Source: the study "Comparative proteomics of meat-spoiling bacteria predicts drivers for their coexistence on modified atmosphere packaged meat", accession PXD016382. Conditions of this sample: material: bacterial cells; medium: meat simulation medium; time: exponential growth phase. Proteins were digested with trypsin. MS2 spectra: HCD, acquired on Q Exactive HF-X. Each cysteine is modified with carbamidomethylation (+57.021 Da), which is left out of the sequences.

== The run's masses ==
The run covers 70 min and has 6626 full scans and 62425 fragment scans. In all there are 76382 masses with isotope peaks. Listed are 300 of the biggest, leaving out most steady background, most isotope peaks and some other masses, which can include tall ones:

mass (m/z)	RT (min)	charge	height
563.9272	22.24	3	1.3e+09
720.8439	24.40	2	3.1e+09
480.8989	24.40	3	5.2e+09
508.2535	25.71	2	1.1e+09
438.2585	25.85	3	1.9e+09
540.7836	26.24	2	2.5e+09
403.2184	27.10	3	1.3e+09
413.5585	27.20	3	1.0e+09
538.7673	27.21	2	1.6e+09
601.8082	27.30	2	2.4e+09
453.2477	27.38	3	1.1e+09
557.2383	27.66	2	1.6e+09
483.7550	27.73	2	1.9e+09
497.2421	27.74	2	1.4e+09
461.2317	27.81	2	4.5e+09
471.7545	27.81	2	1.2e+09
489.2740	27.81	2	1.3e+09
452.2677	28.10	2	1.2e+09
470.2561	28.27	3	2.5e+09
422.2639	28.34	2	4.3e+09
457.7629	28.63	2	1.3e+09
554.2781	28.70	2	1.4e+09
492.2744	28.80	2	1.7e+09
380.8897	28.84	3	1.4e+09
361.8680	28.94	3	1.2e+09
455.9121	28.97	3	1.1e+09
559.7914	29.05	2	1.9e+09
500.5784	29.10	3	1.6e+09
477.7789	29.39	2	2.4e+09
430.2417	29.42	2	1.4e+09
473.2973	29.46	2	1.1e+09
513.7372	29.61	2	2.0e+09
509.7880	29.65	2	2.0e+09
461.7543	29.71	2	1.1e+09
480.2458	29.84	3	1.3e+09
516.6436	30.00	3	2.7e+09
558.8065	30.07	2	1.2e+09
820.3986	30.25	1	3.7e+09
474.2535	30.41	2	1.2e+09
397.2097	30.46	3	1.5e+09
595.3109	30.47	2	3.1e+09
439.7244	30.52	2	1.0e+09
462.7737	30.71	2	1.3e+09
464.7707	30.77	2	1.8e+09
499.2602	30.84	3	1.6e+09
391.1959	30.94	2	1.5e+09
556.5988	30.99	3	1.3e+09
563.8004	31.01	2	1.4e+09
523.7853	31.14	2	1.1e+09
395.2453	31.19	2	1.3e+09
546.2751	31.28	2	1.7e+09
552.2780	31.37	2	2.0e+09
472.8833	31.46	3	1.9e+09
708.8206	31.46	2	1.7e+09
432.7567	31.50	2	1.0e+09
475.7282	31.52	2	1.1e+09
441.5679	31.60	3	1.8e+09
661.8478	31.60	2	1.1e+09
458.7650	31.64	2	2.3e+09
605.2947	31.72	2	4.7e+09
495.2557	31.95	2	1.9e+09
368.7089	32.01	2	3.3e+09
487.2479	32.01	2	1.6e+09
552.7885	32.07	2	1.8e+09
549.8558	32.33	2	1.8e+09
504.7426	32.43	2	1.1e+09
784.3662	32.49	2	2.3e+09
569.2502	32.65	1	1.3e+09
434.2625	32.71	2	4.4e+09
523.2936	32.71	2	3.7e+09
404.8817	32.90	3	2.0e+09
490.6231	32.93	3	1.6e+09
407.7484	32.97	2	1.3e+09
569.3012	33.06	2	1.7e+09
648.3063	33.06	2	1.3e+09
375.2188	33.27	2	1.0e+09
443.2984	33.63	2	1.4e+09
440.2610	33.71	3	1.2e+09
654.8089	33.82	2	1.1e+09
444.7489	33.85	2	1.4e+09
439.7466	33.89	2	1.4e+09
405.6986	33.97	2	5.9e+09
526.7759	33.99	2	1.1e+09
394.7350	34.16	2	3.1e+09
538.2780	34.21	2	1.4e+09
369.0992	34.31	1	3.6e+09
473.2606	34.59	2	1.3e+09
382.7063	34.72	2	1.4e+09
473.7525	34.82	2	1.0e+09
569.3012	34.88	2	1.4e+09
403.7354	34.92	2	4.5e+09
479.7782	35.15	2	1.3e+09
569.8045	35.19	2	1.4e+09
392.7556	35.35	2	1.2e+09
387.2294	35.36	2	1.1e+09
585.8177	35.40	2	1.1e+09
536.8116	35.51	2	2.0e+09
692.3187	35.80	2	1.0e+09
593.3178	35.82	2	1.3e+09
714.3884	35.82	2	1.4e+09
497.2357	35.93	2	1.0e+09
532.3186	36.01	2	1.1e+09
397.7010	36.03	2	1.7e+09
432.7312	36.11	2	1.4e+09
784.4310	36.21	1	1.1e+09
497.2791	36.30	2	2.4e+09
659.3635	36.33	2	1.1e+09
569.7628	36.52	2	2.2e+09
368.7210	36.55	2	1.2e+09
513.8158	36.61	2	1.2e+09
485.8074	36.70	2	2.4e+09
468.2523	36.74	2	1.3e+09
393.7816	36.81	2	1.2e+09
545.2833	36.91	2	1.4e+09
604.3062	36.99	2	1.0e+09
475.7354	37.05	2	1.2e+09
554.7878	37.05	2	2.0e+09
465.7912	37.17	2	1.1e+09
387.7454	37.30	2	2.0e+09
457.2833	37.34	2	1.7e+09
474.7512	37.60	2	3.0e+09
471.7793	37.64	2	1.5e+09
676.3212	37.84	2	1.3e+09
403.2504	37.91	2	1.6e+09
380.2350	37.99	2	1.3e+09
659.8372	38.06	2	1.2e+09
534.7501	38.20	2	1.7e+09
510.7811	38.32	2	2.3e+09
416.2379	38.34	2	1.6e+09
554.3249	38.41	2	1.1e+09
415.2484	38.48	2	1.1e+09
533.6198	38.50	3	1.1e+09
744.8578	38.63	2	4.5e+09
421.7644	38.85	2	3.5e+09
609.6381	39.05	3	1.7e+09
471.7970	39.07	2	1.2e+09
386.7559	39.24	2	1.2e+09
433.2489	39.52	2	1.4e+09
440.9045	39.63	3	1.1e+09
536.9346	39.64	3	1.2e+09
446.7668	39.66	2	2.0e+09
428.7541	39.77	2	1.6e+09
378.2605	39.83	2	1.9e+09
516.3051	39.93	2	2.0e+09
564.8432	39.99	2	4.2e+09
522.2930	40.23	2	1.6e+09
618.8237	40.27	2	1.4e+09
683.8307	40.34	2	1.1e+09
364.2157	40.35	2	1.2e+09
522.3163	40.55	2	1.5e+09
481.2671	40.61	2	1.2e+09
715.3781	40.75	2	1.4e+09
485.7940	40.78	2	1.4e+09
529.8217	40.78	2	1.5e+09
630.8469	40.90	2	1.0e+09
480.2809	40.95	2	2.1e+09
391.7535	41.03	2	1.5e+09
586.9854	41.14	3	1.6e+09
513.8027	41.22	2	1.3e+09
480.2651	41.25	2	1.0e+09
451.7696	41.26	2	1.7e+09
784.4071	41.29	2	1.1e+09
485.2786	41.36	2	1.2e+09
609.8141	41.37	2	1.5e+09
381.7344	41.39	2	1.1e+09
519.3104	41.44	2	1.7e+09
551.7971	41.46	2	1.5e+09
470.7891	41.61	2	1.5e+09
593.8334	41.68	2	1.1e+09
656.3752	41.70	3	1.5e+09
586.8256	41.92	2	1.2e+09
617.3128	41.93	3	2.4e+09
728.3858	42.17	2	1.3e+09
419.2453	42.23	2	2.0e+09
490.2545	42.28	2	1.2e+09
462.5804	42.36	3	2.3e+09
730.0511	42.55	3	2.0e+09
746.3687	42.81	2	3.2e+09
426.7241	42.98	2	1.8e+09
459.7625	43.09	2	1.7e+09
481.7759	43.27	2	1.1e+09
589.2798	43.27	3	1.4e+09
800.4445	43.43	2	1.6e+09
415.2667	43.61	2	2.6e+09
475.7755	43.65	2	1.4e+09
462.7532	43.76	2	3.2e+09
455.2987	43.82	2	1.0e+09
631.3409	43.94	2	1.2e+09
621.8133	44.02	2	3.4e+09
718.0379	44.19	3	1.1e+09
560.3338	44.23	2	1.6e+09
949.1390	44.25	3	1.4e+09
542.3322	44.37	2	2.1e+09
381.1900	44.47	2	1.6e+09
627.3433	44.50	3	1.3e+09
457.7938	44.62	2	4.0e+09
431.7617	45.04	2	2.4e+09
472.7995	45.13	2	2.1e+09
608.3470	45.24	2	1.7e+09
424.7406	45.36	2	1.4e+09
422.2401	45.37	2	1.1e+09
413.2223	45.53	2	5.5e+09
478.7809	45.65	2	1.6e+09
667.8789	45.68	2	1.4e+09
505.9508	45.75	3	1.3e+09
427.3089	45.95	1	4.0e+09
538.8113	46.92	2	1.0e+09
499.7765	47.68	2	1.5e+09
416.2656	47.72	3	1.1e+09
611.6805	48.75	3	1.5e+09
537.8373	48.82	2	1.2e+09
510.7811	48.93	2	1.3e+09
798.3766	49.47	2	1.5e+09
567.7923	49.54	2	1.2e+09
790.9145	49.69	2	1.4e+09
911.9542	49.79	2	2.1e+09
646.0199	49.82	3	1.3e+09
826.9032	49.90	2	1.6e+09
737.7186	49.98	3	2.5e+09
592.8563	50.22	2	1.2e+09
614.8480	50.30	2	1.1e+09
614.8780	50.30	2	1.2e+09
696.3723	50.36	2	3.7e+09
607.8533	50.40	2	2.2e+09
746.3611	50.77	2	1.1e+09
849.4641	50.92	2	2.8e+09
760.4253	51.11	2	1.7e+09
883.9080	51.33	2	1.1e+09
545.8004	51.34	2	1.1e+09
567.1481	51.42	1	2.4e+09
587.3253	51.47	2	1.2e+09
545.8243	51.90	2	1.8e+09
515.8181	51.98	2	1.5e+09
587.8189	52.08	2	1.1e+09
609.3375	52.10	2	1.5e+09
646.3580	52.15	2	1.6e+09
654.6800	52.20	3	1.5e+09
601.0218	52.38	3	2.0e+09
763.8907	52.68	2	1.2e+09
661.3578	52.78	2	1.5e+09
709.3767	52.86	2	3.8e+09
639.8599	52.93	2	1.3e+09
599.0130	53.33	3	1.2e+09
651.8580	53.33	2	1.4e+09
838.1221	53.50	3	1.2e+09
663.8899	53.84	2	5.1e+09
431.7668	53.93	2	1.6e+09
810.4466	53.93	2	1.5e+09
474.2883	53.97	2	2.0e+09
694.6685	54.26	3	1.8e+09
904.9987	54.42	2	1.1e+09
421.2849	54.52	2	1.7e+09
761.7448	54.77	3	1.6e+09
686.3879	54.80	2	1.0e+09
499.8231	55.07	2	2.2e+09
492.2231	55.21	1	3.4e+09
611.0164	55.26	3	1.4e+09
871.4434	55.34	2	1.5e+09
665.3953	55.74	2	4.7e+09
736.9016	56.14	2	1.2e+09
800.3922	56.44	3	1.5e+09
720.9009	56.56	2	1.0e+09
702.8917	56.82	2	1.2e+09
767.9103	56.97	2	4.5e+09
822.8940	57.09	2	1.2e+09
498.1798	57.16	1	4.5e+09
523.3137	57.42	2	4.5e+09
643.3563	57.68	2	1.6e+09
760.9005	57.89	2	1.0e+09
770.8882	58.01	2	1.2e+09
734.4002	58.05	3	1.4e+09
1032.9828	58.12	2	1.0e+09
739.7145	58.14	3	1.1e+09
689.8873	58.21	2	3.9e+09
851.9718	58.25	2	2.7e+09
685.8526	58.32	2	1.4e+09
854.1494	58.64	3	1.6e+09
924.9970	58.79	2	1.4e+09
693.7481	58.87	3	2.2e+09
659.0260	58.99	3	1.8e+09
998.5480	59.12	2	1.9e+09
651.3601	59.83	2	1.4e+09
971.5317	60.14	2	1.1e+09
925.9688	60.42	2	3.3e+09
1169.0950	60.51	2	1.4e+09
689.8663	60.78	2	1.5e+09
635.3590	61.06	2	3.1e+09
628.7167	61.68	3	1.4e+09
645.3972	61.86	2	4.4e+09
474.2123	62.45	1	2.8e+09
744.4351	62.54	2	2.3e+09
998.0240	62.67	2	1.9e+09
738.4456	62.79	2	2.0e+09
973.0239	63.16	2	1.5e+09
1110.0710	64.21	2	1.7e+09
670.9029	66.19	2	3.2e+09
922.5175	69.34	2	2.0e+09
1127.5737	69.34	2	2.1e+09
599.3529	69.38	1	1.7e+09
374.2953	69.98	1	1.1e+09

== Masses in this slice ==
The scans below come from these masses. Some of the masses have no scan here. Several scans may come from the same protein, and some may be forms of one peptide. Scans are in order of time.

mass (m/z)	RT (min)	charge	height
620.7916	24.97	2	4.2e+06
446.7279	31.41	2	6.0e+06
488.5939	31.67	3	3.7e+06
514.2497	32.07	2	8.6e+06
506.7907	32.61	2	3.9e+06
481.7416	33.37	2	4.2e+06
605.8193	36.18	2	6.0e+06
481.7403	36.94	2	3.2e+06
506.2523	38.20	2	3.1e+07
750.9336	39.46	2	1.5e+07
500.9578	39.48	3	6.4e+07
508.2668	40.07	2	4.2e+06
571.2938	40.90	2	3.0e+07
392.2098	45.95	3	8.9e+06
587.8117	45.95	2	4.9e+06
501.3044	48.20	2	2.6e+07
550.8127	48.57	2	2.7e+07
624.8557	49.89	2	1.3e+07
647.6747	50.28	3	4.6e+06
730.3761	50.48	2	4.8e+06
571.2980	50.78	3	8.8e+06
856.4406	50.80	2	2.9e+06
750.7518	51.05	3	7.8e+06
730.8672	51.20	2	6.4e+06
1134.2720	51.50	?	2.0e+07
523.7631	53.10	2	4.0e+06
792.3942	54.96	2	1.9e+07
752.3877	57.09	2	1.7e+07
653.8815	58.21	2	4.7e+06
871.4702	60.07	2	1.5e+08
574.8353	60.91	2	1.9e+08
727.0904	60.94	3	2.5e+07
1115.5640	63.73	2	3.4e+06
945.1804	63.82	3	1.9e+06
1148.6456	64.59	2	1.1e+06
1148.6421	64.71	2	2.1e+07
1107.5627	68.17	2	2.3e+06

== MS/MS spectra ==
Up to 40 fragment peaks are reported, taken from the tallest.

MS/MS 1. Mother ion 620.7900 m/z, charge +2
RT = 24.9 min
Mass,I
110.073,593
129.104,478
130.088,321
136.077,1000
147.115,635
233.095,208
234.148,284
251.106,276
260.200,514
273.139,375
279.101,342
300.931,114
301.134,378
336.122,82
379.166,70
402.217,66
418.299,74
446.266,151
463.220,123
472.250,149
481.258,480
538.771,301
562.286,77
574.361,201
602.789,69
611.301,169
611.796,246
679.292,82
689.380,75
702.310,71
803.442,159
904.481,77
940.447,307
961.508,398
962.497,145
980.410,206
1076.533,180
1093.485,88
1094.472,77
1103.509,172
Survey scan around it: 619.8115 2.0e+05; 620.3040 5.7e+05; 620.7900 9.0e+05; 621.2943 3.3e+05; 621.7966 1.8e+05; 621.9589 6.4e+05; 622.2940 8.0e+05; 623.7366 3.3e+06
ID: HYSQYVNDSK 0.99
Peak labels: 110.073 (imm H); 129.104 (y1-H2O); 130.088 (y1-NH3); 136.077 (imm Y); 147.115 (y1); 233.095 (internal YS-H2O); 234.148 (y2); 251.106 (internal YS); 273.139 (a2); 301.134 (b2); 379.166 (internal YSQ); 463.220 (y4); 562.286 (y5); 679.292 (b5); 940.447 (y8); 1094.472 (b9); 1103.509 (y9)
Probably mixed in: YDGTNDKGELK/2 at m/z 620.30, with 260.200 (y2); 279.101 (b2); 336.122 (b3); 446.266 (y4); 574.361 (y5); 904.481 (y8); 961.508 (y9); 980.410 (b9); 1076.533 (y10)

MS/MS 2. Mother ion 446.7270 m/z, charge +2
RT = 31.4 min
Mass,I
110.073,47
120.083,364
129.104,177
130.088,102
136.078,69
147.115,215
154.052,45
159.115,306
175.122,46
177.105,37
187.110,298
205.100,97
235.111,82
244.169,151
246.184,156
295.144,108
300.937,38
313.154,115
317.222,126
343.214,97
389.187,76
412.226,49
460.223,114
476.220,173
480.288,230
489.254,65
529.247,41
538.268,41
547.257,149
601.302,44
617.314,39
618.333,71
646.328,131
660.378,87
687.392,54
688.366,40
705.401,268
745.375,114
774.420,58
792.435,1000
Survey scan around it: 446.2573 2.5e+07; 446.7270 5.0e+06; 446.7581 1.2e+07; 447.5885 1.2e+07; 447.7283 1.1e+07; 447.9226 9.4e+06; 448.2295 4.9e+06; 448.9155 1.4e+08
ID: FGAQGGMPK 0.99
Peak labels: 120.083 (imm F); 129.104 (y1-H2O); 130.088 (y1-NH3); 147.115 (y1); 177.105 (a2); 205.100 (b2); 244.169 (y2); 489.254 (y5); 617.314 (y6); 745.375 (y8)

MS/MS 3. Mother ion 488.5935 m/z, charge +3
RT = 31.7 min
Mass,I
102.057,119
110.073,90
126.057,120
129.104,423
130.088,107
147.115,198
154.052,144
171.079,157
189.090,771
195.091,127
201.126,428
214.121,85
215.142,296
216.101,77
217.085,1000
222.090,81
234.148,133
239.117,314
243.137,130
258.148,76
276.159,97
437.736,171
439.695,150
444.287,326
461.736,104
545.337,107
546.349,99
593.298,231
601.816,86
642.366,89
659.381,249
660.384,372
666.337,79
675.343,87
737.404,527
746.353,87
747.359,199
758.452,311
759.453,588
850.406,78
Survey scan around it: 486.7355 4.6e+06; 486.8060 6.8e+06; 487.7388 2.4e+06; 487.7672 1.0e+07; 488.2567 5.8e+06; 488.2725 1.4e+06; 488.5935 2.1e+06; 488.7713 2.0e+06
ID: LEELKEQPGYEK as its M+1 isotope 0.99
Peak labels: 102.057 (imm E); 129.104 (y1-H2O); 130.088 (y1-NH3); 147.115 (y1); 215.142 (a2); 243.137 (b2); 258.148 (y2-H2O); 276.159 (y2); 593.298 (y5); 601.816 (y10-H2O 2+); 666.337 (y11-H2O 2+); 675.343 (y11 2+); 850.406 (y7)

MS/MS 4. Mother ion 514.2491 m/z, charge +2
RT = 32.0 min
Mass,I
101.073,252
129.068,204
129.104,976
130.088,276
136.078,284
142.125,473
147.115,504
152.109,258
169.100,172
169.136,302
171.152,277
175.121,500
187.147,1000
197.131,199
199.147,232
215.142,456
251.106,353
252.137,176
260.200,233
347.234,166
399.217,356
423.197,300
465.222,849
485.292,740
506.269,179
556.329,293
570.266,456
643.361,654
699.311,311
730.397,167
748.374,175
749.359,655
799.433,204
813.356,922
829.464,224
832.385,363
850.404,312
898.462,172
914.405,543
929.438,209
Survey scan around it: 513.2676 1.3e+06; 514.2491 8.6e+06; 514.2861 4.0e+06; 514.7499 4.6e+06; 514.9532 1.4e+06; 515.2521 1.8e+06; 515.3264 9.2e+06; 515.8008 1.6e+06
ID: LTNEFM[Oxidation]EK 0.99
Peak labels: 129.104 (y1-H2O); 130.088 (y1-NH3); 147.115 (y1); 187.147 (a2); 197.131 (b2-H2O); 215.142 (b2); 423.197 (y3); 506.269 (y4-CH4SO); 570.266 (y4); 699.311 (y5); 749.359 (y6-CH4SO); 813.356 (y6); 850.404 (y7-CH4SO); 914.405 (y7)

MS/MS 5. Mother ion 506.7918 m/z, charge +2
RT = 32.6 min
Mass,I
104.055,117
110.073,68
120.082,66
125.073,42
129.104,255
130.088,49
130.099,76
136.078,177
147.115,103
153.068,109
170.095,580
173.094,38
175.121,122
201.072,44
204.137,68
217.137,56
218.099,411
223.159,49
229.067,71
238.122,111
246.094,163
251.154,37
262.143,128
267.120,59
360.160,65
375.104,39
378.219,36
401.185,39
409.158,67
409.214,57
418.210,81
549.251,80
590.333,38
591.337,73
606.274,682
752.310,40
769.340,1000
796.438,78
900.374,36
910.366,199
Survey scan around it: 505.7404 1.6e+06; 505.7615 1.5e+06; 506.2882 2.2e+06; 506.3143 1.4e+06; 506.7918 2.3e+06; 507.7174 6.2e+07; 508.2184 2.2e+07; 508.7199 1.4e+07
ID: LGSHVAMIGK 0.90
Peak labels: 104.055 (imm M); 110.073 (imm H); 130.088 (y1-NH3); 147.115 (y1); 204.137 (y2); 378.219 (y7 2+)

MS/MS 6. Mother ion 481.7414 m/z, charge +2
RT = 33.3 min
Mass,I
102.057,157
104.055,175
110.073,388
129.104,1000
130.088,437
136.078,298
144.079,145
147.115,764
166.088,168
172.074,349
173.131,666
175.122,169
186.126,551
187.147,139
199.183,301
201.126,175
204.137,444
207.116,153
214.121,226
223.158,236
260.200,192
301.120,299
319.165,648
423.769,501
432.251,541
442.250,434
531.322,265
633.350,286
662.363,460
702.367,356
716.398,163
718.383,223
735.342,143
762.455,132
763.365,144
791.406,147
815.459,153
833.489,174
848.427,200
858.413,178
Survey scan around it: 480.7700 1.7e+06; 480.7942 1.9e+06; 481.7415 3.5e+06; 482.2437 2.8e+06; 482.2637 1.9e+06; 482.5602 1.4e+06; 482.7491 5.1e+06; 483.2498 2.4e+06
ID: NGEMVLN[Deamidated]GK 0.99
Peak labels: 102.057 (imm E); 104.055 (imm M); 129.104 (y1-H2O); 130.088 (y1-NH3); 144.079 (a2); 147.115 (y1); 172.074 (b2); 186.126 (y2-H2O); 204.137 (y2); 301.120 (b3); 319.165 (y3); 432.251 (y4); 531.322 (y5); 662.363 (y6); 791.406 (y7); 848.427 (y8)

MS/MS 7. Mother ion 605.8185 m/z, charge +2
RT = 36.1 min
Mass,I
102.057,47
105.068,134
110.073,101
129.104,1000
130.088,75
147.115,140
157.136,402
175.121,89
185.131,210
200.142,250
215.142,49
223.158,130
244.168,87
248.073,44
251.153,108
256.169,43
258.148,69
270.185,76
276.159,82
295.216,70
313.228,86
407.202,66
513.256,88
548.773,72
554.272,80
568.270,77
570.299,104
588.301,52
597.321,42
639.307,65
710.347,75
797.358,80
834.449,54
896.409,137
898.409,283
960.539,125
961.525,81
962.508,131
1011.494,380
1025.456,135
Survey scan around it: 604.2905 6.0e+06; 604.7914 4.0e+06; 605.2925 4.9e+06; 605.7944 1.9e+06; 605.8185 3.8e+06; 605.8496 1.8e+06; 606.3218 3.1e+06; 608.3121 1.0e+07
ID: AKLTNEFMEK 0.99
Peak labels: 102.057 (imm E); 129.104 (y1-H2O); 130.088 (y1-NH3); 147.115 (y1); 200.142 (b2); 258.148 (y2-H2O); 276.159 (y2); 295.216 (b3-H2O); 313.228 (b3); 407.202 (y3); 554.272 (y4); 570.299 (y9 2+); 797.358 (y6); 898.409 (y7); 1011.494 (y8)
Probably mixed in: ALEGEAAYEEK/2 at m/z 605.29, with 185.131 (b2); 568.270 (y4); 639.307 (y5); 710.347 (y6); 896.409 (y8); 1025.456 (y9)

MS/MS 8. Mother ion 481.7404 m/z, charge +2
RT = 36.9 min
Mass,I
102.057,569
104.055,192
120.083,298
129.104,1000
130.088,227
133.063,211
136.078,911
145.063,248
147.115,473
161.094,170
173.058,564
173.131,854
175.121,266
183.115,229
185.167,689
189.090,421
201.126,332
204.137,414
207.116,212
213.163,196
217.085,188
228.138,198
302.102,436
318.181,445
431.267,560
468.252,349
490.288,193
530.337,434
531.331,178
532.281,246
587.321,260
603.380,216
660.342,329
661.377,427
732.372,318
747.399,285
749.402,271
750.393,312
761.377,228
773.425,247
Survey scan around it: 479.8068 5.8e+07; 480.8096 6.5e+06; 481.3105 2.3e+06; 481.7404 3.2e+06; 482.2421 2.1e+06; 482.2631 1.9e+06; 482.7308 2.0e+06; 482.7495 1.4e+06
ID: N[Deamidated]GEMVLNGK 0.98
Peak labels: 102.057 (imm E); 104.055 (imm M); 129.104 (y1-H2O); 130.088 (y1-NH3); 145.063 (a2); 147.115 (y1); 173.058 (b2); 204.137 (y2); 302.102 (b3); 318.181 (y3); 431.267 (y4); 530.337 (y5); 661.377 (y6)

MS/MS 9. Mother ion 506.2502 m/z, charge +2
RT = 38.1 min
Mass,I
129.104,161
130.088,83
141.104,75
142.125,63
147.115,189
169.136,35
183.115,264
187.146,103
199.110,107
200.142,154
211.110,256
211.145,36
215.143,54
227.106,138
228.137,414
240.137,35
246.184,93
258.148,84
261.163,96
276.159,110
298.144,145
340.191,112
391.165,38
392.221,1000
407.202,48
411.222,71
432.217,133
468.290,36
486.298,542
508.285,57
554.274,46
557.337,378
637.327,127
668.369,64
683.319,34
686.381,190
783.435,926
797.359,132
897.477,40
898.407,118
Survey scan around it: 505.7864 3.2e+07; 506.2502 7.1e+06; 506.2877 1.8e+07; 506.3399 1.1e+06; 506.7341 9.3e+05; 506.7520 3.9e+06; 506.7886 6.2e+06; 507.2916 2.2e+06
Relative to scan 4, the neutral mass is about 16.00 Da lighter. Shared peaks include that scan's b2 and y1. Shifted by that mass: that scan's y3 to 407.202, y4 to 554.274, y5 to 683.319, y6 to 797.359, y7 to 898.407.
ID: LTNEFMEK 0.90
Peak labels: 129.104 (y1-H2O); 130.088 (y1-NH3); 147.115 (y1); 187.146 (a2); 215.143 (b2); 258.148 (y2-H2O); 276.159 (y2); 407.202 (y3); 554.274 (y4); 683.319 (y5); 797.359 (y6); 898.407 (y7)
Probably mixed in: INPEAPLEK/2 at m/z 505.79, with 228.137 (b2); 486.298 (y4); 557.337 (y5); 686.381 (y6); 783.435 (y7); 897.477 (y8)

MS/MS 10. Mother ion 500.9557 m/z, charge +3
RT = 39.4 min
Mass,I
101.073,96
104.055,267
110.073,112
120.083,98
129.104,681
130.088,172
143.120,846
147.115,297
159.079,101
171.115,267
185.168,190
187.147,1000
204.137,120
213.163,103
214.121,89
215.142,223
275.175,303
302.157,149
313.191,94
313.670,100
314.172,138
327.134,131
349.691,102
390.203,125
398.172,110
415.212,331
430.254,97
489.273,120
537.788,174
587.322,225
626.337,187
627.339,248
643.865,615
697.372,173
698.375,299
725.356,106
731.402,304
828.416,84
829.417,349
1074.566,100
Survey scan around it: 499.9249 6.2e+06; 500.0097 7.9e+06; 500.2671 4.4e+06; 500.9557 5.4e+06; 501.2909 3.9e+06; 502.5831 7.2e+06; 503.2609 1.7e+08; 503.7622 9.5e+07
ID: TILVTEIRNDQAK 0.85; something unlisted 0.15
Peak labels: 101.073 (imm Q); 129.104 (y1-H2O); 130.088 (y1-NH3); 147.115 (y1); 187.147 (a2); 215.142 (b2); 537.788 (y9 2+); 587.322 (y10 2+); 643.865 (y11 2+); 1074.566 (y9)

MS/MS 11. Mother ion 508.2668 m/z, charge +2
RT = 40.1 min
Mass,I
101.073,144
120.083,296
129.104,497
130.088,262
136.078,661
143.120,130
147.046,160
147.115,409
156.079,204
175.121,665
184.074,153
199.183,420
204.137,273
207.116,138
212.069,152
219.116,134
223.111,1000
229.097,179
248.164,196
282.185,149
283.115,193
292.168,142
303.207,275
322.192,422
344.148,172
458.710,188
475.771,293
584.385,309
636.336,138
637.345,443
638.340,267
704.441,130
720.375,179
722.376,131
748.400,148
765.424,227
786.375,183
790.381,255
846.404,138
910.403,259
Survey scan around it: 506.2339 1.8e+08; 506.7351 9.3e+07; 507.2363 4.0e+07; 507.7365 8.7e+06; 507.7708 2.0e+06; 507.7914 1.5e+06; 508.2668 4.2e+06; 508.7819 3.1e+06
ID: SYQTEFIK 0.90
Peak labels: 120.083 (imm F); 130.088 (y1-NH3); 136.078 (imm Y); 147.115 (y1); 223.111 (a2); 637.345 (y5); 748.400 (y6-NH3); 765.424 (y6)

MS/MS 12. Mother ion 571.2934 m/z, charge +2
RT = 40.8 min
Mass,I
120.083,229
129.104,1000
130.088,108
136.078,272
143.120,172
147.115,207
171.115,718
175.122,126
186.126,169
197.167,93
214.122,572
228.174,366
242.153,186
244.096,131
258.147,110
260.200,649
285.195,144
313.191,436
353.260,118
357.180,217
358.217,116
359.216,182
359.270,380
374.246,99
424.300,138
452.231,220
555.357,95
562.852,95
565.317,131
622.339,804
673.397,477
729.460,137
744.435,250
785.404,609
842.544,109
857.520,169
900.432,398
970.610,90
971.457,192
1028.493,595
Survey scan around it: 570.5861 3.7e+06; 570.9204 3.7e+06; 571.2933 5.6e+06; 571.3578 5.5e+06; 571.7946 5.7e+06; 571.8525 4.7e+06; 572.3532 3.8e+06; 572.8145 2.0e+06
ID: LGADYGINYR 0.99
Peak labels: 136.078 (imm Y); 143.120 (a2); 171.115 (b2); 175.122 (y1); 242.153 (b3); 244.096 (internal GAD); 357.180 (b4); 452.231 (y3); 565.317 (y4); 622.339 (y5); 785.404 (y6); 900.432 (y7); 1028.493 (y9)

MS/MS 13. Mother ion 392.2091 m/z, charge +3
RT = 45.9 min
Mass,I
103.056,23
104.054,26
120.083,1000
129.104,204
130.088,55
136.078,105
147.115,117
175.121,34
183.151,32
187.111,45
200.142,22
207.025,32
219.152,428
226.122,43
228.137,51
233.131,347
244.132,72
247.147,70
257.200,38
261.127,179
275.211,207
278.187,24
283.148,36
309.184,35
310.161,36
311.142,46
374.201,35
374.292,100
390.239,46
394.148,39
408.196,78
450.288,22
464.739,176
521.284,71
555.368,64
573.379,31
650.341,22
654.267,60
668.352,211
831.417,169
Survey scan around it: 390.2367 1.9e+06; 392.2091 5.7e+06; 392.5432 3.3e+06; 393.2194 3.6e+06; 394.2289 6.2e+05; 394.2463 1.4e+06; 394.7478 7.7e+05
ID: VFPYFMDKK 0.99
Peak labels: 104.054 (imm M); 120.083 (imm F); 129.104 (y1-H2O); 130.088 (y1-NH3); 136.078 (imm Y); 147.115 (y1); 187.111 (y3-NH3 2+); 219.152 (a2); 233.131 (internal PY-CO); 244.132 (internal DK); 247.147 (b2); 257.200 (y2-H2O); 261.127 (internal PY); 275.211 (y2); 283.148 (internal YF-CO); 310.161 (y7 3+); 311.142 (internal YF); 390.239 (y3); 394.148 (internal FMD); 408.196 (internal FPY); 464.739 (y7 2+); 521.284 (y4); 650.341 (y5-H2O); 654.267 (internal PYFMD); 668.352 (y5); 831.417 (y6)

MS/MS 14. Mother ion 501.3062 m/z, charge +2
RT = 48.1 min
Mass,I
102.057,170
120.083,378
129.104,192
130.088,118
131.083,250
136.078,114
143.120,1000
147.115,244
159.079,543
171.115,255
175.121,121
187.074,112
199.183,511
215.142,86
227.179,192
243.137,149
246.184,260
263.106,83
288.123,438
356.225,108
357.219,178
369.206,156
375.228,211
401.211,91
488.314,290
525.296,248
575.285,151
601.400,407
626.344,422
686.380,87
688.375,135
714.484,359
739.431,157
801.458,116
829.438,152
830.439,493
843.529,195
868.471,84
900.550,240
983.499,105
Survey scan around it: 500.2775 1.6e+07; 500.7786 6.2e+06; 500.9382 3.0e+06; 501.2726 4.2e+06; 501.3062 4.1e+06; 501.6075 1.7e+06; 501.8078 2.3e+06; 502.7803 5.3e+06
ID: TGELLIEVK 0.99
Peak labels: 102.057 (imm E); 129.104 (y1-H2O); 130.088 (y1-NH3); 131.083 (a2); 147.115 (y1); 159.079 (b2); 246.184 (y2); 288.123 (b3); 356.225 (internal ELL); 357.219 (y3-H2O); 375.228 (y3); 401.211 (b4); 488.314 (y4); 601.400 (y5); 714.484 (y6); 843.529 (y7); 900.550 (y8)
Probably mixed in: IIGSFDEITGVGHR/3 at m/z 500.94, with 175.121 (y1); 227.179 (b2); 369.206 (y3); 525.296 (y5); 626.344 (y6); 739.431 (y7); 868.471 (y8); 983.499 (y9)

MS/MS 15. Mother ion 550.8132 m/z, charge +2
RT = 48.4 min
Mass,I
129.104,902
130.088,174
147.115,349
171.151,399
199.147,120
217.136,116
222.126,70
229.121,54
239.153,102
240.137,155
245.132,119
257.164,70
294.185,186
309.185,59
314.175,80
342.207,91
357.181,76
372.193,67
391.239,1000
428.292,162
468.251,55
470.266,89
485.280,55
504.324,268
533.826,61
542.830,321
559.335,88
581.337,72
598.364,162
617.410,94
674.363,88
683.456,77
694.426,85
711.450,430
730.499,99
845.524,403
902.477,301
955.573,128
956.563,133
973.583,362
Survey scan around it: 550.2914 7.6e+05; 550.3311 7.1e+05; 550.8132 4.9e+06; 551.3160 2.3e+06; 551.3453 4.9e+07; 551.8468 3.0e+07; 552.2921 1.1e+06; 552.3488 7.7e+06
ID: VVDIDMPIAK 0.99
Peak labels: 129.104 (y1-H2O); 130.088 (y1-NH3); 147.115 (y1); 171.151 (a2); 199.147 (b2); 314.175 (b3); 428.292 (y4); 559.335 (y5); 674.363 (y6); 902.477 (y8)
Probably mixed in: KQDLILPFK/2 at m/z 551.34, with 257.164 (b2); 294.185 (y2); 372.193 (b3); 391.239 (y3); 485.280 (b4); 504.324 (y4); 598.364 (b5); 617.410 (y5); 711.450 (b6); 730.499 (y6); 845.524 (y7); 955.573 (b8); 973.583 (y8)

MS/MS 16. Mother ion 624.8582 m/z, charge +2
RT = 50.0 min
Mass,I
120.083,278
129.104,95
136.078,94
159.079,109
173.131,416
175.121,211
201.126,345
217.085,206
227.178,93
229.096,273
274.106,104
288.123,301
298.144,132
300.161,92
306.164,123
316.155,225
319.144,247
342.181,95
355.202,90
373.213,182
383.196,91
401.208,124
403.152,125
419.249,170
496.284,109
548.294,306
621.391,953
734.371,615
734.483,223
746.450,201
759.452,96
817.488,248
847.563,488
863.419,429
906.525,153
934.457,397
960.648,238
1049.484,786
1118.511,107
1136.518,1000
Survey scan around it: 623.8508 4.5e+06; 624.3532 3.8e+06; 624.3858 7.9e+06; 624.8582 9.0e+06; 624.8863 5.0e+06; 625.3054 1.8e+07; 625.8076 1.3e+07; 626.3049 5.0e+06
ID: FGNLAASLSIQK 0.90
Peak labels: 120.083 (imm F); 319.144 (b3); 746.450 (y7); 817.488 (y8)

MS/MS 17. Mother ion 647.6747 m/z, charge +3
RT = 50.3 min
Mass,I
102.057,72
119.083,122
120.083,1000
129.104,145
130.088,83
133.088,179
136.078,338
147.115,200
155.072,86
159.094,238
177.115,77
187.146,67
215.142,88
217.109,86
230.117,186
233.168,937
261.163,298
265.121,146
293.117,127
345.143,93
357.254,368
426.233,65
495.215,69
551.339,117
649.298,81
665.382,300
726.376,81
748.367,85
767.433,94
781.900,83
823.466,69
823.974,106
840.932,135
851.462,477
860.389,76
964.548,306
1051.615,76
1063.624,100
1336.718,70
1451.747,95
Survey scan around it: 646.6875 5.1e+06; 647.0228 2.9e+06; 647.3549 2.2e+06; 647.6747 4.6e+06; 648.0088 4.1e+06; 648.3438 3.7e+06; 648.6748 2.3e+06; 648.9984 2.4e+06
ID: FLTQDSGEVLWNGHPLK 0.99
Peak labels: 102.057 (imm E); 120.083 (imm F); 129.104 (y1-H2O); 130.088 (y1-NH3); 147.115 (y1); 159.094 (imm W); 187.146 (internal LT-CO); 215.142 (internal LT); 230.117 (internal TQ); 233.168 (a2); 261.163 (b2); 345.143 (internal TQD); 357.254 (y3); 426.233 (y7 2+); 495.215 (internal WNGH); 551.339 (y5); 665.382 (y6); 726.376 (y13 2+); 781.900 (y14-NH3 2+); 840.932 (y15 2+); 851.462 (y7); 860.389 (b8-H2O); 964.548 (y8); 1063.624 (y9); 1336.718 (y12); 1451.747 (y13)

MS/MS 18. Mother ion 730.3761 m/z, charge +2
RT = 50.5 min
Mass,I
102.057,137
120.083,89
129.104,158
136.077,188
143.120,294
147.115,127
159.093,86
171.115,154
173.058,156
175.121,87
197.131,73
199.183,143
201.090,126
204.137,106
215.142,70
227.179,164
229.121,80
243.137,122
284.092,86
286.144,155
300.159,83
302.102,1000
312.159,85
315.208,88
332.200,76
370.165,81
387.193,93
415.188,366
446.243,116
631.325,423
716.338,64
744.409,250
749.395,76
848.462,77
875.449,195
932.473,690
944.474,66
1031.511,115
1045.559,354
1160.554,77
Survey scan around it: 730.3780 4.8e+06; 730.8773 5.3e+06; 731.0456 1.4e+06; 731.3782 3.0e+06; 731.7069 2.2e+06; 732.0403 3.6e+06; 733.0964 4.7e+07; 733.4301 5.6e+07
ID: DGEILGMIGQNGAGK 0.99
Peak labels: 102.057 (imm E); 129.104 (y1-H2O); 143.120 (internal LG-CO); 147.115 (y1); 171.115 (internal LG); 173.058 (b2); 199.183 (internal IL-CO); 204.137 (y2); 215.142 (internal EI-CO); 227.179 (internal IL); 243.137 (internal EI); 284.092 (b3-H2O); 302.102 (b3); 332.200 (y4); 387.193 (a4); 415.188 (b4); 446.243 (y5); 631.325 (y7); 716.338 (b7); 744.409 (y8); 875.449 (y9); 932.473 (y10); 1045.559 (y11)
Probably mixed in: EAVESGYWSLYR/2 at m/z 730.36, with 175.121 (y1); 201.090 (b2); 300.159 (b3); 944.474 (y7); 1031.511 (y8); 1160.554 (y9)

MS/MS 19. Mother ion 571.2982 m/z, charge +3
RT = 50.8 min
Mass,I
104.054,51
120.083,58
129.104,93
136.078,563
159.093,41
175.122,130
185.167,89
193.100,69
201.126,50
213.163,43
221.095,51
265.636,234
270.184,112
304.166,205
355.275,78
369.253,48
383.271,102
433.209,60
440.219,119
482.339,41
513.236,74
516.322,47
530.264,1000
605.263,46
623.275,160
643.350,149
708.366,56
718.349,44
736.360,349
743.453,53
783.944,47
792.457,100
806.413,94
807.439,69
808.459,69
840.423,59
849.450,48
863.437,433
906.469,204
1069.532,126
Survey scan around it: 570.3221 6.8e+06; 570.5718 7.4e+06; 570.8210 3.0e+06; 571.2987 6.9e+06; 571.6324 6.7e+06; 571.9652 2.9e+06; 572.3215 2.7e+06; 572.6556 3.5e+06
ID: KTDYDIIGYLPEER 0.99
Peak labels: 136.078 (imm Y); 175.122 (y1); 193.100 (internal GY-CO); 221.095 (internal GY); 265.636 (y4 2+); 304.166 (y2); 433.209 (y3); 513.236 (y4-NH3); 530.264 (y4); 605.263 (b5-H2O); 623.275 (b5); 643.350 (y5); 708.366 (a6); 718.349 (b6-H2O); 736.360 (b6); 806.413 (y6); 849.450 (b7); 863.437 (y7); 906.469 (b8); 1069.532 (b9)

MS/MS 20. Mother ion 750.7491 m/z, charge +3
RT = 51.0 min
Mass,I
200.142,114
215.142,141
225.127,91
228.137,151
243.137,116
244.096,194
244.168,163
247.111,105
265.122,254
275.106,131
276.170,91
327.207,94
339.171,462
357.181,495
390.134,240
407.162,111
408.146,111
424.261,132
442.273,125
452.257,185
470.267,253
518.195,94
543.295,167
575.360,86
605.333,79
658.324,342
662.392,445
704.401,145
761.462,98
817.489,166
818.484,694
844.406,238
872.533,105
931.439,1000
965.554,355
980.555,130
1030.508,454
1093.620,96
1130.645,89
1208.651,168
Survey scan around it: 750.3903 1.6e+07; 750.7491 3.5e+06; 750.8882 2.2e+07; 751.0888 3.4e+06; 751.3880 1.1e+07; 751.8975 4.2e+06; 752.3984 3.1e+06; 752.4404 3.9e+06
ID: ENETVLIHAGASGVGTAAIQLAK 0.60; KTQKQPVEASAGNGGSGGVRPPK 0.05; something unlisted 0.35
The evidence is split between these peptides.
Peak labels for the leading candidate: 244.096 (b2); 442.273 (y4-NH3); 872.533 (y9)

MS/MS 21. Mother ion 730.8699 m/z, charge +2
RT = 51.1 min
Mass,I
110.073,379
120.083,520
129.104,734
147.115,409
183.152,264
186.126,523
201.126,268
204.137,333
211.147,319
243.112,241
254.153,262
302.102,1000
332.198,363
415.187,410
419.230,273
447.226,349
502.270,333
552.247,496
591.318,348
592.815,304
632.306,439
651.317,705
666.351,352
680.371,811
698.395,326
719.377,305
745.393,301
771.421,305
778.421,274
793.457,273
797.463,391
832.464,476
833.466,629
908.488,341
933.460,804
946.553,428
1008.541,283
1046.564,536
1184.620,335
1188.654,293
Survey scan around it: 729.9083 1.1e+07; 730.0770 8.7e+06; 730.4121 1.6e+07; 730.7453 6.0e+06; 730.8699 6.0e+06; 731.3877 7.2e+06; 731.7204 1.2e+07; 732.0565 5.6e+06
Compared with scan 18, this peptide measures about 0.99 Da heavier. Recurring here: scan 18's b3, b4, y1, y2 and y4. Moved by the same mass: that scan's y5 to 447.226, y7 to 632.306, y8 to 745.393, y10 to 933.460.
ID: DGEILGMIGQN[Deamidated]GAGK 0.99
Peak labels: 129.104 (y1-H2O); 147.115 (y1); 186.126 (y2-H2O); 204.137 (y2); 302.102 (b3); 332.198 (y4); 415.187 (b4); 447.226 (y5); 632.306 (y7); 745.393 (y8); 933.460 (y10)

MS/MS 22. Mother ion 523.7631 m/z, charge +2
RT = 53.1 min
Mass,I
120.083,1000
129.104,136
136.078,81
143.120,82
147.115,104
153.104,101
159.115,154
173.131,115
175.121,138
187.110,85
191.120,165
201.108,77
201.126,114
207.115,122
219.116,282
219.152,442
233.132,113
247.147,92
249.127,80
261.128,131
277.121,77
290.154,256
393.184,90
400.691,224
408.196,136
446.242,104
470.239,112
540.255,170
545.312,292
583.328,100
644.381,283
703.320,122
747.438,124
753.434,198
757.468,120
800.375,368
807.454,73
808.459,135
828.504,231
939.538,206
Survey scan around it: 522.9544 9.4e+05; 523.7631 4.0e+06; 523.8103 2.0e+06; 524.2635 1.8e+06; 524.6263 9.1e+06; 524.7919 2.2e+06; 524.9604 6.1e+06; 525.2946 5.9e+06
Compared with scan 13, the neutral mass is about 128.09 Da lighter. Shared peaks include scan 13's b2 and y1. Moved by the same mass, divided by the ion's charge: that scan's y4 to 393.184 (y3 here), y5 to 540.255 (y4 here), y6 to 703.320 (y5 here), y7 2+ to 400.691 (y6 2+ here).
ID: VFPYFMDK 0.99
Peak labels: 120.083 (imm F); 129.104 (y1-H2O); 136.078 (imm Y); 147.115 (y1); 219.152 (a2); 247.147 (b2); 393.184 (y3); 400.691 (y6 2+); 408.196 (internal FPY); 540.255 (y4); 703.320 (y5); 800.375 (y6)
Probably mixed in: FAALVVVGDR/2 at m/z 523.81, with 175.121 (y1); 219.116 (b2); 290.154 (b3); 446.242 (y4); 545.312 (y5); 644.381 (y6); 757.468 (b8); 828.504 (y8)

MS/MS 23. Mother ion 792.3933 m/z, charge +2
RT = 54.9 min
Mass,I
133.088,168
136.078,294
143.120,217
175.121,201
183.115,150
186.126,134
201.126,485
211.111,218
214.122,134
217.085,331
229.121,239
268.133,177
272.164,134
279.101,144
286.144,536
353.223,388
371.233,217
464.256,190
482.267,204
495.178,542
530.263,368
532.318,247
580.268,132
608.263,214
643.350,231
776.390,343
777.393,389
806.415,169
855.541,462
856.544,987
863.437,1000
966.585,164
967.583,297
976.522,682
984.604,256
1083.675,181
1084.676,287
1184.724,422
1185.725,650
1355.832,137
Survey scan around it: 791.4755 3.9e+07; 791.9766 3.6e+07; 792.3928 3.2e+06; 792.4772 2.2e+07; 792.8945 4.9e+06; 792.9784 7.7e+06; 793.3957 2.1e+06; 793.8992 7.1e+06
Against scan 19, the neutral mass is about 128.10 Da lighter. The peaks in common include that scan's y1, y4, y5, y6 and y7. Shifted by that mass: scan 19's b5 to 495.178 (b4 here), b6 to 608.263 (b5 here).
ID: TDYDIIGYLPEER 0.99
Peak labels: 136.078 (imm Y); 175.121 (y1); 217.085 (b2); 495.178 (b4); 530.263 (y4); 580.268 (a5); 608.263 (b5); 643.350 (y5); 806.415 (y6); 863.437 (y7); 976.522 (y8)

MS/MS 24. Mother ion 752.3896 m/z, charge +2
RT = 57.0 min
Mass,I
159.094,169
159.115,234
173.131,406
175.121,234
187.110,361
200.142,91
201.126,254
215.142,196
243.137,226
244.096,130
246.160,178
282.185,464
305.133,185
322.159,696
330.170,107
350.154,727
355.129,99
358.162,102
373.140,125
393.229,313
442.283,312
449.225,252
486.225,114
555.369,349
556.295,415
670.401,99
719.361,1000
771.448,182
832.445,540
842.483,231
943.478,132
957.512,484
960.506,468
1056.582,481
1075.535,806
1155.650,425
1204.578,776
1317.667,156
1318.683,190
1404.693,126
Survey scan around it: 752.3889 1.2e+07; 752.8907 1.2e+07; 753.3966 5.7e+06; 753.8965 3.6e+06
ID: VSIEDQIYYFAR 0.99
Peak labels: 159.115 (a2); 173.131 (internal SI-CO); 175.121 (y1); 187.110 (b2); 201.126 (internal SI); 215.142 (internal IE-CO); 243.137 (internal IE); 244.096 (internal DQ); 246.160 (y2); 282.185 (b3-H2O); 330.170 (internal SIE); 355.129 (internal EDQ-H2O); 373.140 (internal EDQ); 393.229 (y3); 486.225 (internal IEDQ); 556.295 (y4); 719.361 (y5); 832.445 (y6); 943.478 (y7-NH3); 960.506 (y7); 1075.535 (y8); 1204.578 (y9); 1317.667 (y10); 1404.693 (y11)
Probably mixed in: WYVVDATDIPLGR/2 at m/z 752.90, with 350.154 (b2); 442.283 (y4); 449.225 (b3); 555.369 (y5); 670.401 (y6); 771.448 (y7); 842.483 (y8); 957.512 (y9); 1056.582 (y10); 1155.650 (y11)

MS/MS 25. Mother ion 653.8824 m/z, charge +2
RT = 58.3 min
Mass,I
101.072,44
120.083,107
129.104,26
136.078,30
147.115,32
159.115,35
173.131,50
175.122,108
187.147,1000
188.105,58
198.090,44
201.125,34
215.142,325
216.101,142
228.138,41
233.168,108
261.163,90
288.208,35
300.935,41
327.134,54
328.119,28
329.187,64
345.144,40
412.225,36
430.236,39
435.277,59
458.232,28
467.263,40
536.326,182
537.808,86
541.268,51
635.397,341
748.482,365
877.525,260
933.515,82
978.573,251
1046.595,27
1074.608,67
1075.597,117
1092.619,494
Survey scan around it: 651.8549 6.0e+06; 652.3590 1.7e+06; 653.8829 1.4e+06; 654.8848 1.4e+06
ID: TLNTEIVTFLR 0.99
Peak labels: 120.083 (imm F); 173.131 (internal VT-CO); 175.122 (y1); 187.147 (a2); 188.105 (internal NT-CO); 198.090 (internal NT-H2O); 201.125 (internal VT); 215.142 (b2); 216.101 (internal NT); 228.138 (internal LN); 233.168 (internal FL-CO); 261.163 (internal FL); 288.208 (y2); 327.134 (internal NTE-H2O); 329.187 (b3); 345.144 (internal NTE); 412.225 (b4-H2O); 430.236 (b4); 435.277 (y3); 458.232 (internal LNTE); 536.326 (y4); 537.808 (y9-H2O 2+); 541.268 (b5-H2O); 635.397 (y5); 748.482 (y6); 877.525 (y7); 978.573 (y8); 1074.608 (y9-H2O); 1075.597 (y9-NH3); 1092.619 (y9)

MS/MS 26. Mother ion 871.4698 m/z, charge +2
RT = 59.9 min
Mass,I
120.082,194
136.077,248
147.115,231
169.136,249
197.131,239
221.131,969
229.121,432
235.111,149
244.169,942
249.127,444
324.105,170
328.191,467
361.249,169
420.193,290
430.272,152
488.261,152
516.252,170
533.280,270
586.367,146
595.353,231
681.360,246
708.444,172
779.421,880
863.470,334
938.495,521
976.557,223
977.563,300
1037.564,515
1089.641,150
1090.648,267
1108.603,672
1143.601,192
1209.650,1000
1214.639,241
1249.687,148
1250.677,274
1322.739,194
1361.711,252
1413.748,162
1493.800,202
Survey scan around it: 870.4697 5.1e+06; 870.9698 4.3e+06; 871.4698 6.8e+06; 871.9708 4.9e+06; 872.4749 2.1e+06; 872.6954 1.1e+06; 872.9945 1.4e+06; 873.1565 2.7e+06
ID: TFGNLTAVDDLSFTIK 0.99
Peak labels: 120.082 (imm F); 147.115 (y1); 221.131 (a2); 235.111 (internal SF); 249.127 (b2); 361.249 (y3); 420.193 (b4); 516.252 (b5-NH3); 533.280 (b5); 595.353 (y5); 708.444 (y6); 938.495 (y8); 1037.564 (y9); 1108.603 (y10); 1209.650 (y11); 1322.739 (y12); 1493.800 (y14)
Probably mixed in: IDVYCLINYGVSVPK/2 at m/z 870.47, with 229.121 (b2); 244.169 (y2); 328.191 (b3); 430.272 (y4); 586.367 (y6); 863.470 (y8); 976.557 (y9); 1089.641 (y10)

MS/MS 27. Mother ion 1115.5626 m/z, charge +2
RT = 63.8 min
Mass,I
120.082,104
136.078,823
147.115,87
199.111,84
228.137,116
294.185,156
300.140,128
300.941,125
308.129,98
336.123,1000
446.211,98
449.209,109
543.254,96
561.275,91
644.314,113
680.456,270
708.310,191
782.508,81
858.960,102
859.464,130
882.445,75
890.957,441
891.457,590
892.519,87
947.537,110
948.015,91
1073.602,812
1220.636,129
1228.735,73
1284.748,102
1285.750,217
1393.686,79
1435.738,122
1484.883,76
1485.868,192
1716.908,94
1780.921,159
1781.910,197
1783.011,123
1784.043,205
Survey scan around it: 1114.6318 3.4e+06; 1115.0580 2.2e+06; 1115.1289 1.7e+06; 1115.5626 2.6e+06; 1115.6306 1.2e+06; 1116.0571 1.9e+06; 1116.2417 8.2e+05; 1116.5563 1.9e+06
ID: DGYIPTFSQM[Oxidation]PPTLEEIFK as its M+1 isotope 0.90
Peak labels: 120.082 (imm F); 136.078 (imm Y); 147.115 (y1); 199.111 (internal PT); 294.185 (y2); 308.129 (a3); 336.123 (b3); 449.209 (b4); 561.275 (internal PTFSQ); 708.310 (internal PTFSQM[Oxidation]); 858.960 (y15-CH4SO 2+); 859.464 (y15-CH4SO 2+ isotope); 882.445 (y15-NH3 2+); 890.957 (y15 2+); 891.457 (y15 2+ isotope); 1073.602 (y9); 1220.636 (y10); 1435.738 (y12); 1716.908 (y15-CH4SO); 1780.921 (y15); 1781.910 (y15 isotope)

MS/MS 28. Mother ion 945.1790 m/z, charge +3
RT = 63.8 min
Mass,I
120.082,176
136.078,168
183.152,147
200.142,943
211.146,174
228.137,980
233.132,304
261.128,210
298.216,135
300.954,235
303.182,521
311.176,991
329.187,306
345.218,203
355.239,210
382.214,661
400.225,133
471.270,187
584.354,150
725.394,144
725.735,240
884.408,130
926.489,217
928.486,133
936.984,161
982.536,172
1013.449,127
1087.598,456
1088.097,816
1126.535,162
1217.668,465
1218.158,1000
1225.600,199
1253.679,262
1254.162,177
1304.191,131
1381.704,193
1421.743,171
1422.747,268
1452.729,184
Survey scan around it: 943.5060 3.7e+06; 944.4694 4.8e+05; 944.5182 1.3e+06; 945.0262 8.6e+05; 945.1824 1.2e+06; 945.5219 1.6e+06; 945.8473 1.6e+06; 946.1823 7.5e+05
ID: NLTAPYPILGVEIAGVVIENHSQDQR 0.90
Peak labels: 136.078 (imm Y); 183.152 (internal PI-CO); 200.142 (a2); 211.146 (internal PI); 228.137 (b2); 233.132 (internal PY-CO); 261.128 (internal PY); 303.182 (y2); 311.176 (b3-H2O); 329.187 (b3); 382.214 (b4-H2O); 400.225 (b4); 471.270 (internal PYPI); 584.354 (internal PYPIL); 884.408 (y7); 982.536 (y18 2+); 1013.449 (y8); 1087.598 (y20 2+); 1088.097 (y20 2+ isotope); 1126.535 (y9); 1217.668 (y22 2+); 1225.600 (y10); 1381.704 (y12); 1452.729 (y13)

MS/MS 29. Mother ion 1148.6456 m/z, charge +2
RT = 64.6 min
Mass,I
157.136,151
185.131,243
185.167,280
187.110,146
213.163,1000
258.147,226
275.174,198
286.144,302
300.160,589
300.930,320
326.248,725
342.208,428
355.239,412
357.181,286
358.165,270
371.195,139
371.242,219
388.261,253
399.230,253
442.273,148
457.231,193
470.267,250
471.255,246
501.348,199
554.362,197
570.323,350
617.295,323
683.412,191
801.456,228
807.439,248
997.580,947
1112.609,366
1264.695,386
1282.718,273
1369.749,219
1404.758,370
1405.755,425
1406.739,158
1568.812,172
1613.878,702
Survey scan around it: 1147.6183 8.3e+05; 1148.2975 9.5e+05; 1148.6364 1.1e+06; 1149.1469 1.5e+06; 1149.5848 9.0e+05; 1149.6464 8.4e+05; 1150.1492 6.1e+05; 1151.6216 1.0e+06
ID: LVILDEPFSGLDPVNADLLQK 0.99
Peak labels: 185.167 (a2); 213.163 (b2); 258.147 (y2-NH3); 275.174 (y2); 286.144 (internal GLD); 300.160 (internal ADL); 326.248 (b3); 342.208 (internal ILD); 355.239 (internal LLQ); 358.165 (internal LDE); 388.261 (y3); 470.267 (internal DLLQ); 501.348 (y4); 554.362 (b5); 683.412 (b6); 801.456 (y7); 807.439 (y15 2+); 997.580 (y9); 1112.609 (y10); 1264.695 (y12-H2O); 1282.718 (y12); 1369.749 (y13); 1613.878 (y15)

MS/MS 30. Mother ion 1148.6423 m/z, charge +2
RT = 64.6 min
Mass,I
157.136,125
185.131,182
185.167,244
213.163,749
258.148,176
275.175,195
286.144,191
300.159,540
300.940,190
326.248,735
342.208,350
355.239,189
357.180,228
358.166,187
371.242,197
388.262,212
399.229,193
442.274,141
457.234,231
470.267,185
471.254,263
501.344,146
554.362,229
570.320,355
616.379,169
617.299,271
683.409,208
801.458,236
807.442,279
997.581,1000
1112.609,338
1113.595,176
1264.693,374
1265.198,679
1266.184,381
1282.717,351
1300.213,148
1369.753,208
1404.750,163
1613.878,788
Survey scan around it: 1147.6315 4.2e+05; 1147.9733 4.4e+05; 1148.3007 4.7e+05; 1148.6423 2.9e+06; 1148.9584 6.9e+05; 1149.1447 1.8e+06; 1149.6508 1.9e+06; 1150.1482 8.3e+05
The same precursor as scan 29 and at about the same time. The peaks in common include that scan's y4, y7, y9, y10, y12, y13, y15 and y15 2+.
ID: LVILDEPFSGLDPVNADLLQK 0.99
Peak labels: 185.167 (a2); 213.163 (b2); 258.148 (y2-NH3); 275.175 (y2); 286.144 (internal GLD); 300.159 (internal ADL); 326.248 (b3); 342.208 (internal ILD); 355.239 (internal LLQ); 358.166 (internal LDE); 388.262 (y3); 470.267 (internal DLLQ); 471.254 (internal ILDE); 501.344 (y4); 554.362 (b5); 616.379 (y5); 617.299 (internal PFSGLD); 683.409 (b6); 801.458 (y7); 807.442 (y15 2+); 997.581 (y9); 1112.609 (y10); 1282.717 (y12); 1369.753 (y13); 1613.878 (y15)

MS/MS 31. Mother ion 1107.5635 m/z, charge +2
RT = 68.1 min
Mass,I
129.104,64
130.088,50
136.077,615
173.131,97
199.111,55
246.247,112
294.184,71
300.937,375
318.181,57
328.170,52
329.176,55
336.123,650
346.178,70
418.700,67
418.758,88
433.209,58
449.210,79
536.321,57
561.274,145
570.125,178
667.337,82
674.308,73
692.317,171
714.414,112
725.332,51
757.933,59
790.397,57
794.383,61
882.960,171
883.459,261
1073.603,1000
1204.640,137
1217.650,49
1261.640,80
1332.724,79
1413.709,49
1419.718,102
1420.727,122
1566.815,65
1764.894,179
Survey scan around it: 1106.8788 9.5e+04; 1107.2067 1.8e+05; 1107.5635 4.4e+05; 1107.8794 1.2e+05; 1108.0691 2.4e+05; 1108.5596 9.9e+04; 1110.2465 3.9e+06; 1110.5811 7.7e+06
ID: DGYIPTFSQMPPTLEEIFK as its M+1 isotope 0.90
Peak labels: 129.104 (y1-H2O); 130.088 (y1-NH3); 136.077 (imm Y); 199.111 (internal PT); 294.184 (y2); 328.170 (internal PTF-H2O); 336.123 (b3); 346.178 (internal PTF); 449.210 (b4); 536.321 (y4); 561.274 (internal PTFSQ); 667.337 (internal PPTLEE); 692.317 (internal PTFSQM); 794.383 (b7); 882.960 (y15 2+); 883.459 (y15 2+ isotope); 1073.603 (y9); 1204.640 (y10); 1332.724 (y11); 1419.718 (y12); 1420.727 (y12 isotope); 1566.815 (y13); 1764.894 (y15)

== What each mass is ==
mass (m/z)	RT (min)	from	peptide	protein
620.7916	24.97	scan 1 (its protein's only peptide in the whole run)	HYSQYVNDSK	HTH merR-type domain-containing protein (A0AAW9K2X5) (rests on one peptide)
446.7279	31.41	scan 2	FGAQGGMPK	rbsK
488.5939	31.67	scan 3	LEELKEQPGYEK as its M+1 isotope	rbsK
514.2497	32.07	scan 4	LTNEFM[Oxidation]EK	NAD(P)H-quinone oxidoreductase (A0AAW9K3Q0)
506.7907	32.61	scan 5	LGSHVAMIGK	rbsK
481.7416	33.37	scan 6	NGEMVLN[Deamidated]GK	ABC transporter ATP-binding protein (A0AAW9K7X0)
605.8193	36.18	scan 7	AKLTNEFMEK	NAD(P)H-quinone oxidoreductase (A0AAW9K3Q0)
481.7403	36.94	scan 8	N[Deamidated]GEMVLNGK	ABC transporter ATP-binding protein (A0AAW9K7X0)
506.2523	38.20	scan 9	LTNEFMEK	NAD(P)H-quinone oxidoreductase (A0AAW9K3Q0)
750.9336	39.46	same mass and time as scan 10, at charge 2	TILVTEIRNDQAK	prsA
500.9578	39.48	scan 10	TILVTEIRNDQAK	prsA
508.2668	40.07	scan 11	SYQTEFIK	Diphthine--ammonia ligase (A0AAW9K7D1)
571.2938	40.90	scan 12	LGADYGINYR	NAD(P)H-quinone oxidoreductase (A0AAW9K3Q0)
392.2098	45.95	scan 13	VFPYFMDKK	NAD(P)H-quinone oxidoreductase (A0AAW9K3Q0)
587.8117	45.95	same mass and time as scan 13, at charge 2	VFPYFMDKK	NAD(P)H-quinone oxidoreductase (A0AAW9K3Q0)
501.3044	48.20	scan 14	TGELLIEVK	NAD(P)H-quinone oxidoreductase (A0AAW9K3Q0)
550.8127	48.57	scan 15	VVDIDMPIAK	NAD(P)H-quinone oxidoreductase (A0AAW9K3Q0)
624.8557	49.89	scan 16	FGNLAASLSIQK	rbsK
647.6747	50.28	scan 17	FLTQDSGEVLWNGHPLK	ABC transporter ATP-binding protein (A0AAW9K7X0)
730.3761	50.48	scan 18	DGEILGMIGQNGAGK	ABC transporter ATP-binding protein (A0AAW9K7X0)
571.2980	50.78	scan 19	KTDYDIIGYLPEER	ABC transporter ATP-binding protein (A0AAW9K7X0)
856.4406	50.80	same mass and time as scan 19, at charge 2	KTDYDIIGYLPEER	ABC transporter ATP-binding protein (A0AAW9K7X0)
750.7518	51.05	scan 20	ENETVLIHAGASGVGTAAIQLAK (uncertain)	NAD(P)H-quinone oxidoreductase (A0AAW9K3Q0), if the peptide is right
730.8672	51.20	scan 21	DGEILGMIGQN[Deamidated]GAGK	ABC transporter ATP-binding protein (A0AAW9K7X0)
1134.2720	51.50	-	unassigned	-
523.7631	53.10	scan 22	VFPYFMDK	NAD(P)H-quinone oxidoreductase (A0AAW9K3Q0)
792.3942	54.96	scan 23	TDYDIIGYLPEER	ABC transporter ATP-binding protein (A0AAW9K7X0)
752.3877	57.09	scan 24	VSIEDQIYYFAR	ABC transporter ATP-binding protein (A0AAW9K7X0)
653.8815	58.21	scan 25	TLNTEIVTFLR	Diphthine--ammonia ligase (A0AAW9K7D1)
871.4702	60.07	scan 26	TFGNLTAVDDLSFTIK	ABC transporter ATP-binding protein (A0AAW9K7X0)
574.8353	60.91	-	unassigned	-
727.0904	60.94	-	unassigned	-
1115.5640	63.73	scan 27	DGYIPTFSQM[Oxidation]PPTLEEIFK as its M+1 isotope	ABC transporter ATP-binding protein (A0AAW9K7X0)
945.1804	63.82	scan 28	NLTAPYPILGVEIAGVVIENHSQDQR	NAD(P)H-quinone oxidoreductase (A0AAW9K3Q0)
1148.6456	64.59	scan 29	LVILDEPFSGLDPVNADLLQK	ABC transporter ATP-binding protein (A0AAW9K7X0)
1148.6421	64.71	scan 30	LVILDEPFSGLDPVNADLLQK	ABC transporter ATP-binding protein (A0AAW9K7X0)
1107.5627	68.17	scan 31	DGYIPTFSQMPPTLEEIFK as its M+1 isotope	ABC transporter ATP-binding protein (A0AAW9K7X0)

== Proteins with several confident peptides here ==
- Scans 2, 3, 5 and 16: 4 peptides of Ribokinase (rbsK, A0AAW9K6Q3). These scans cover residues 51-60 and 264-296 of its 301 residues.
- Scans 4, 7, 9, 12, 13, 14, 15, 22 and 28: 8 peptides of NAD(P)H-quinone oxidoreductase (RAK27_10865, A0AAW9K3Q0). These scans cover residues 17-35, 51-76, 182-191 and 273-291 of its 326 residues. Scan 20 may belong here too.
- Scans 6, 8, 17, 18, 19, 21, 23, 24, 26, 27, 29, 30 and 31: 9 peptides of ABC transporter ATP-binding protein (RAK27_06875, A0AAW9K7X0). These scans cover residues 10-40, 50-80, 86-97, 150-170, 204-212 and 273-291 of its 299 residues.
- Scans 11 and 25: 2 peptides of Diphthine--ammonia ligase (RAK27_10845, A0AAW9K7D1). These scans cover residues 84-91 and 171-181 of its 227 residues.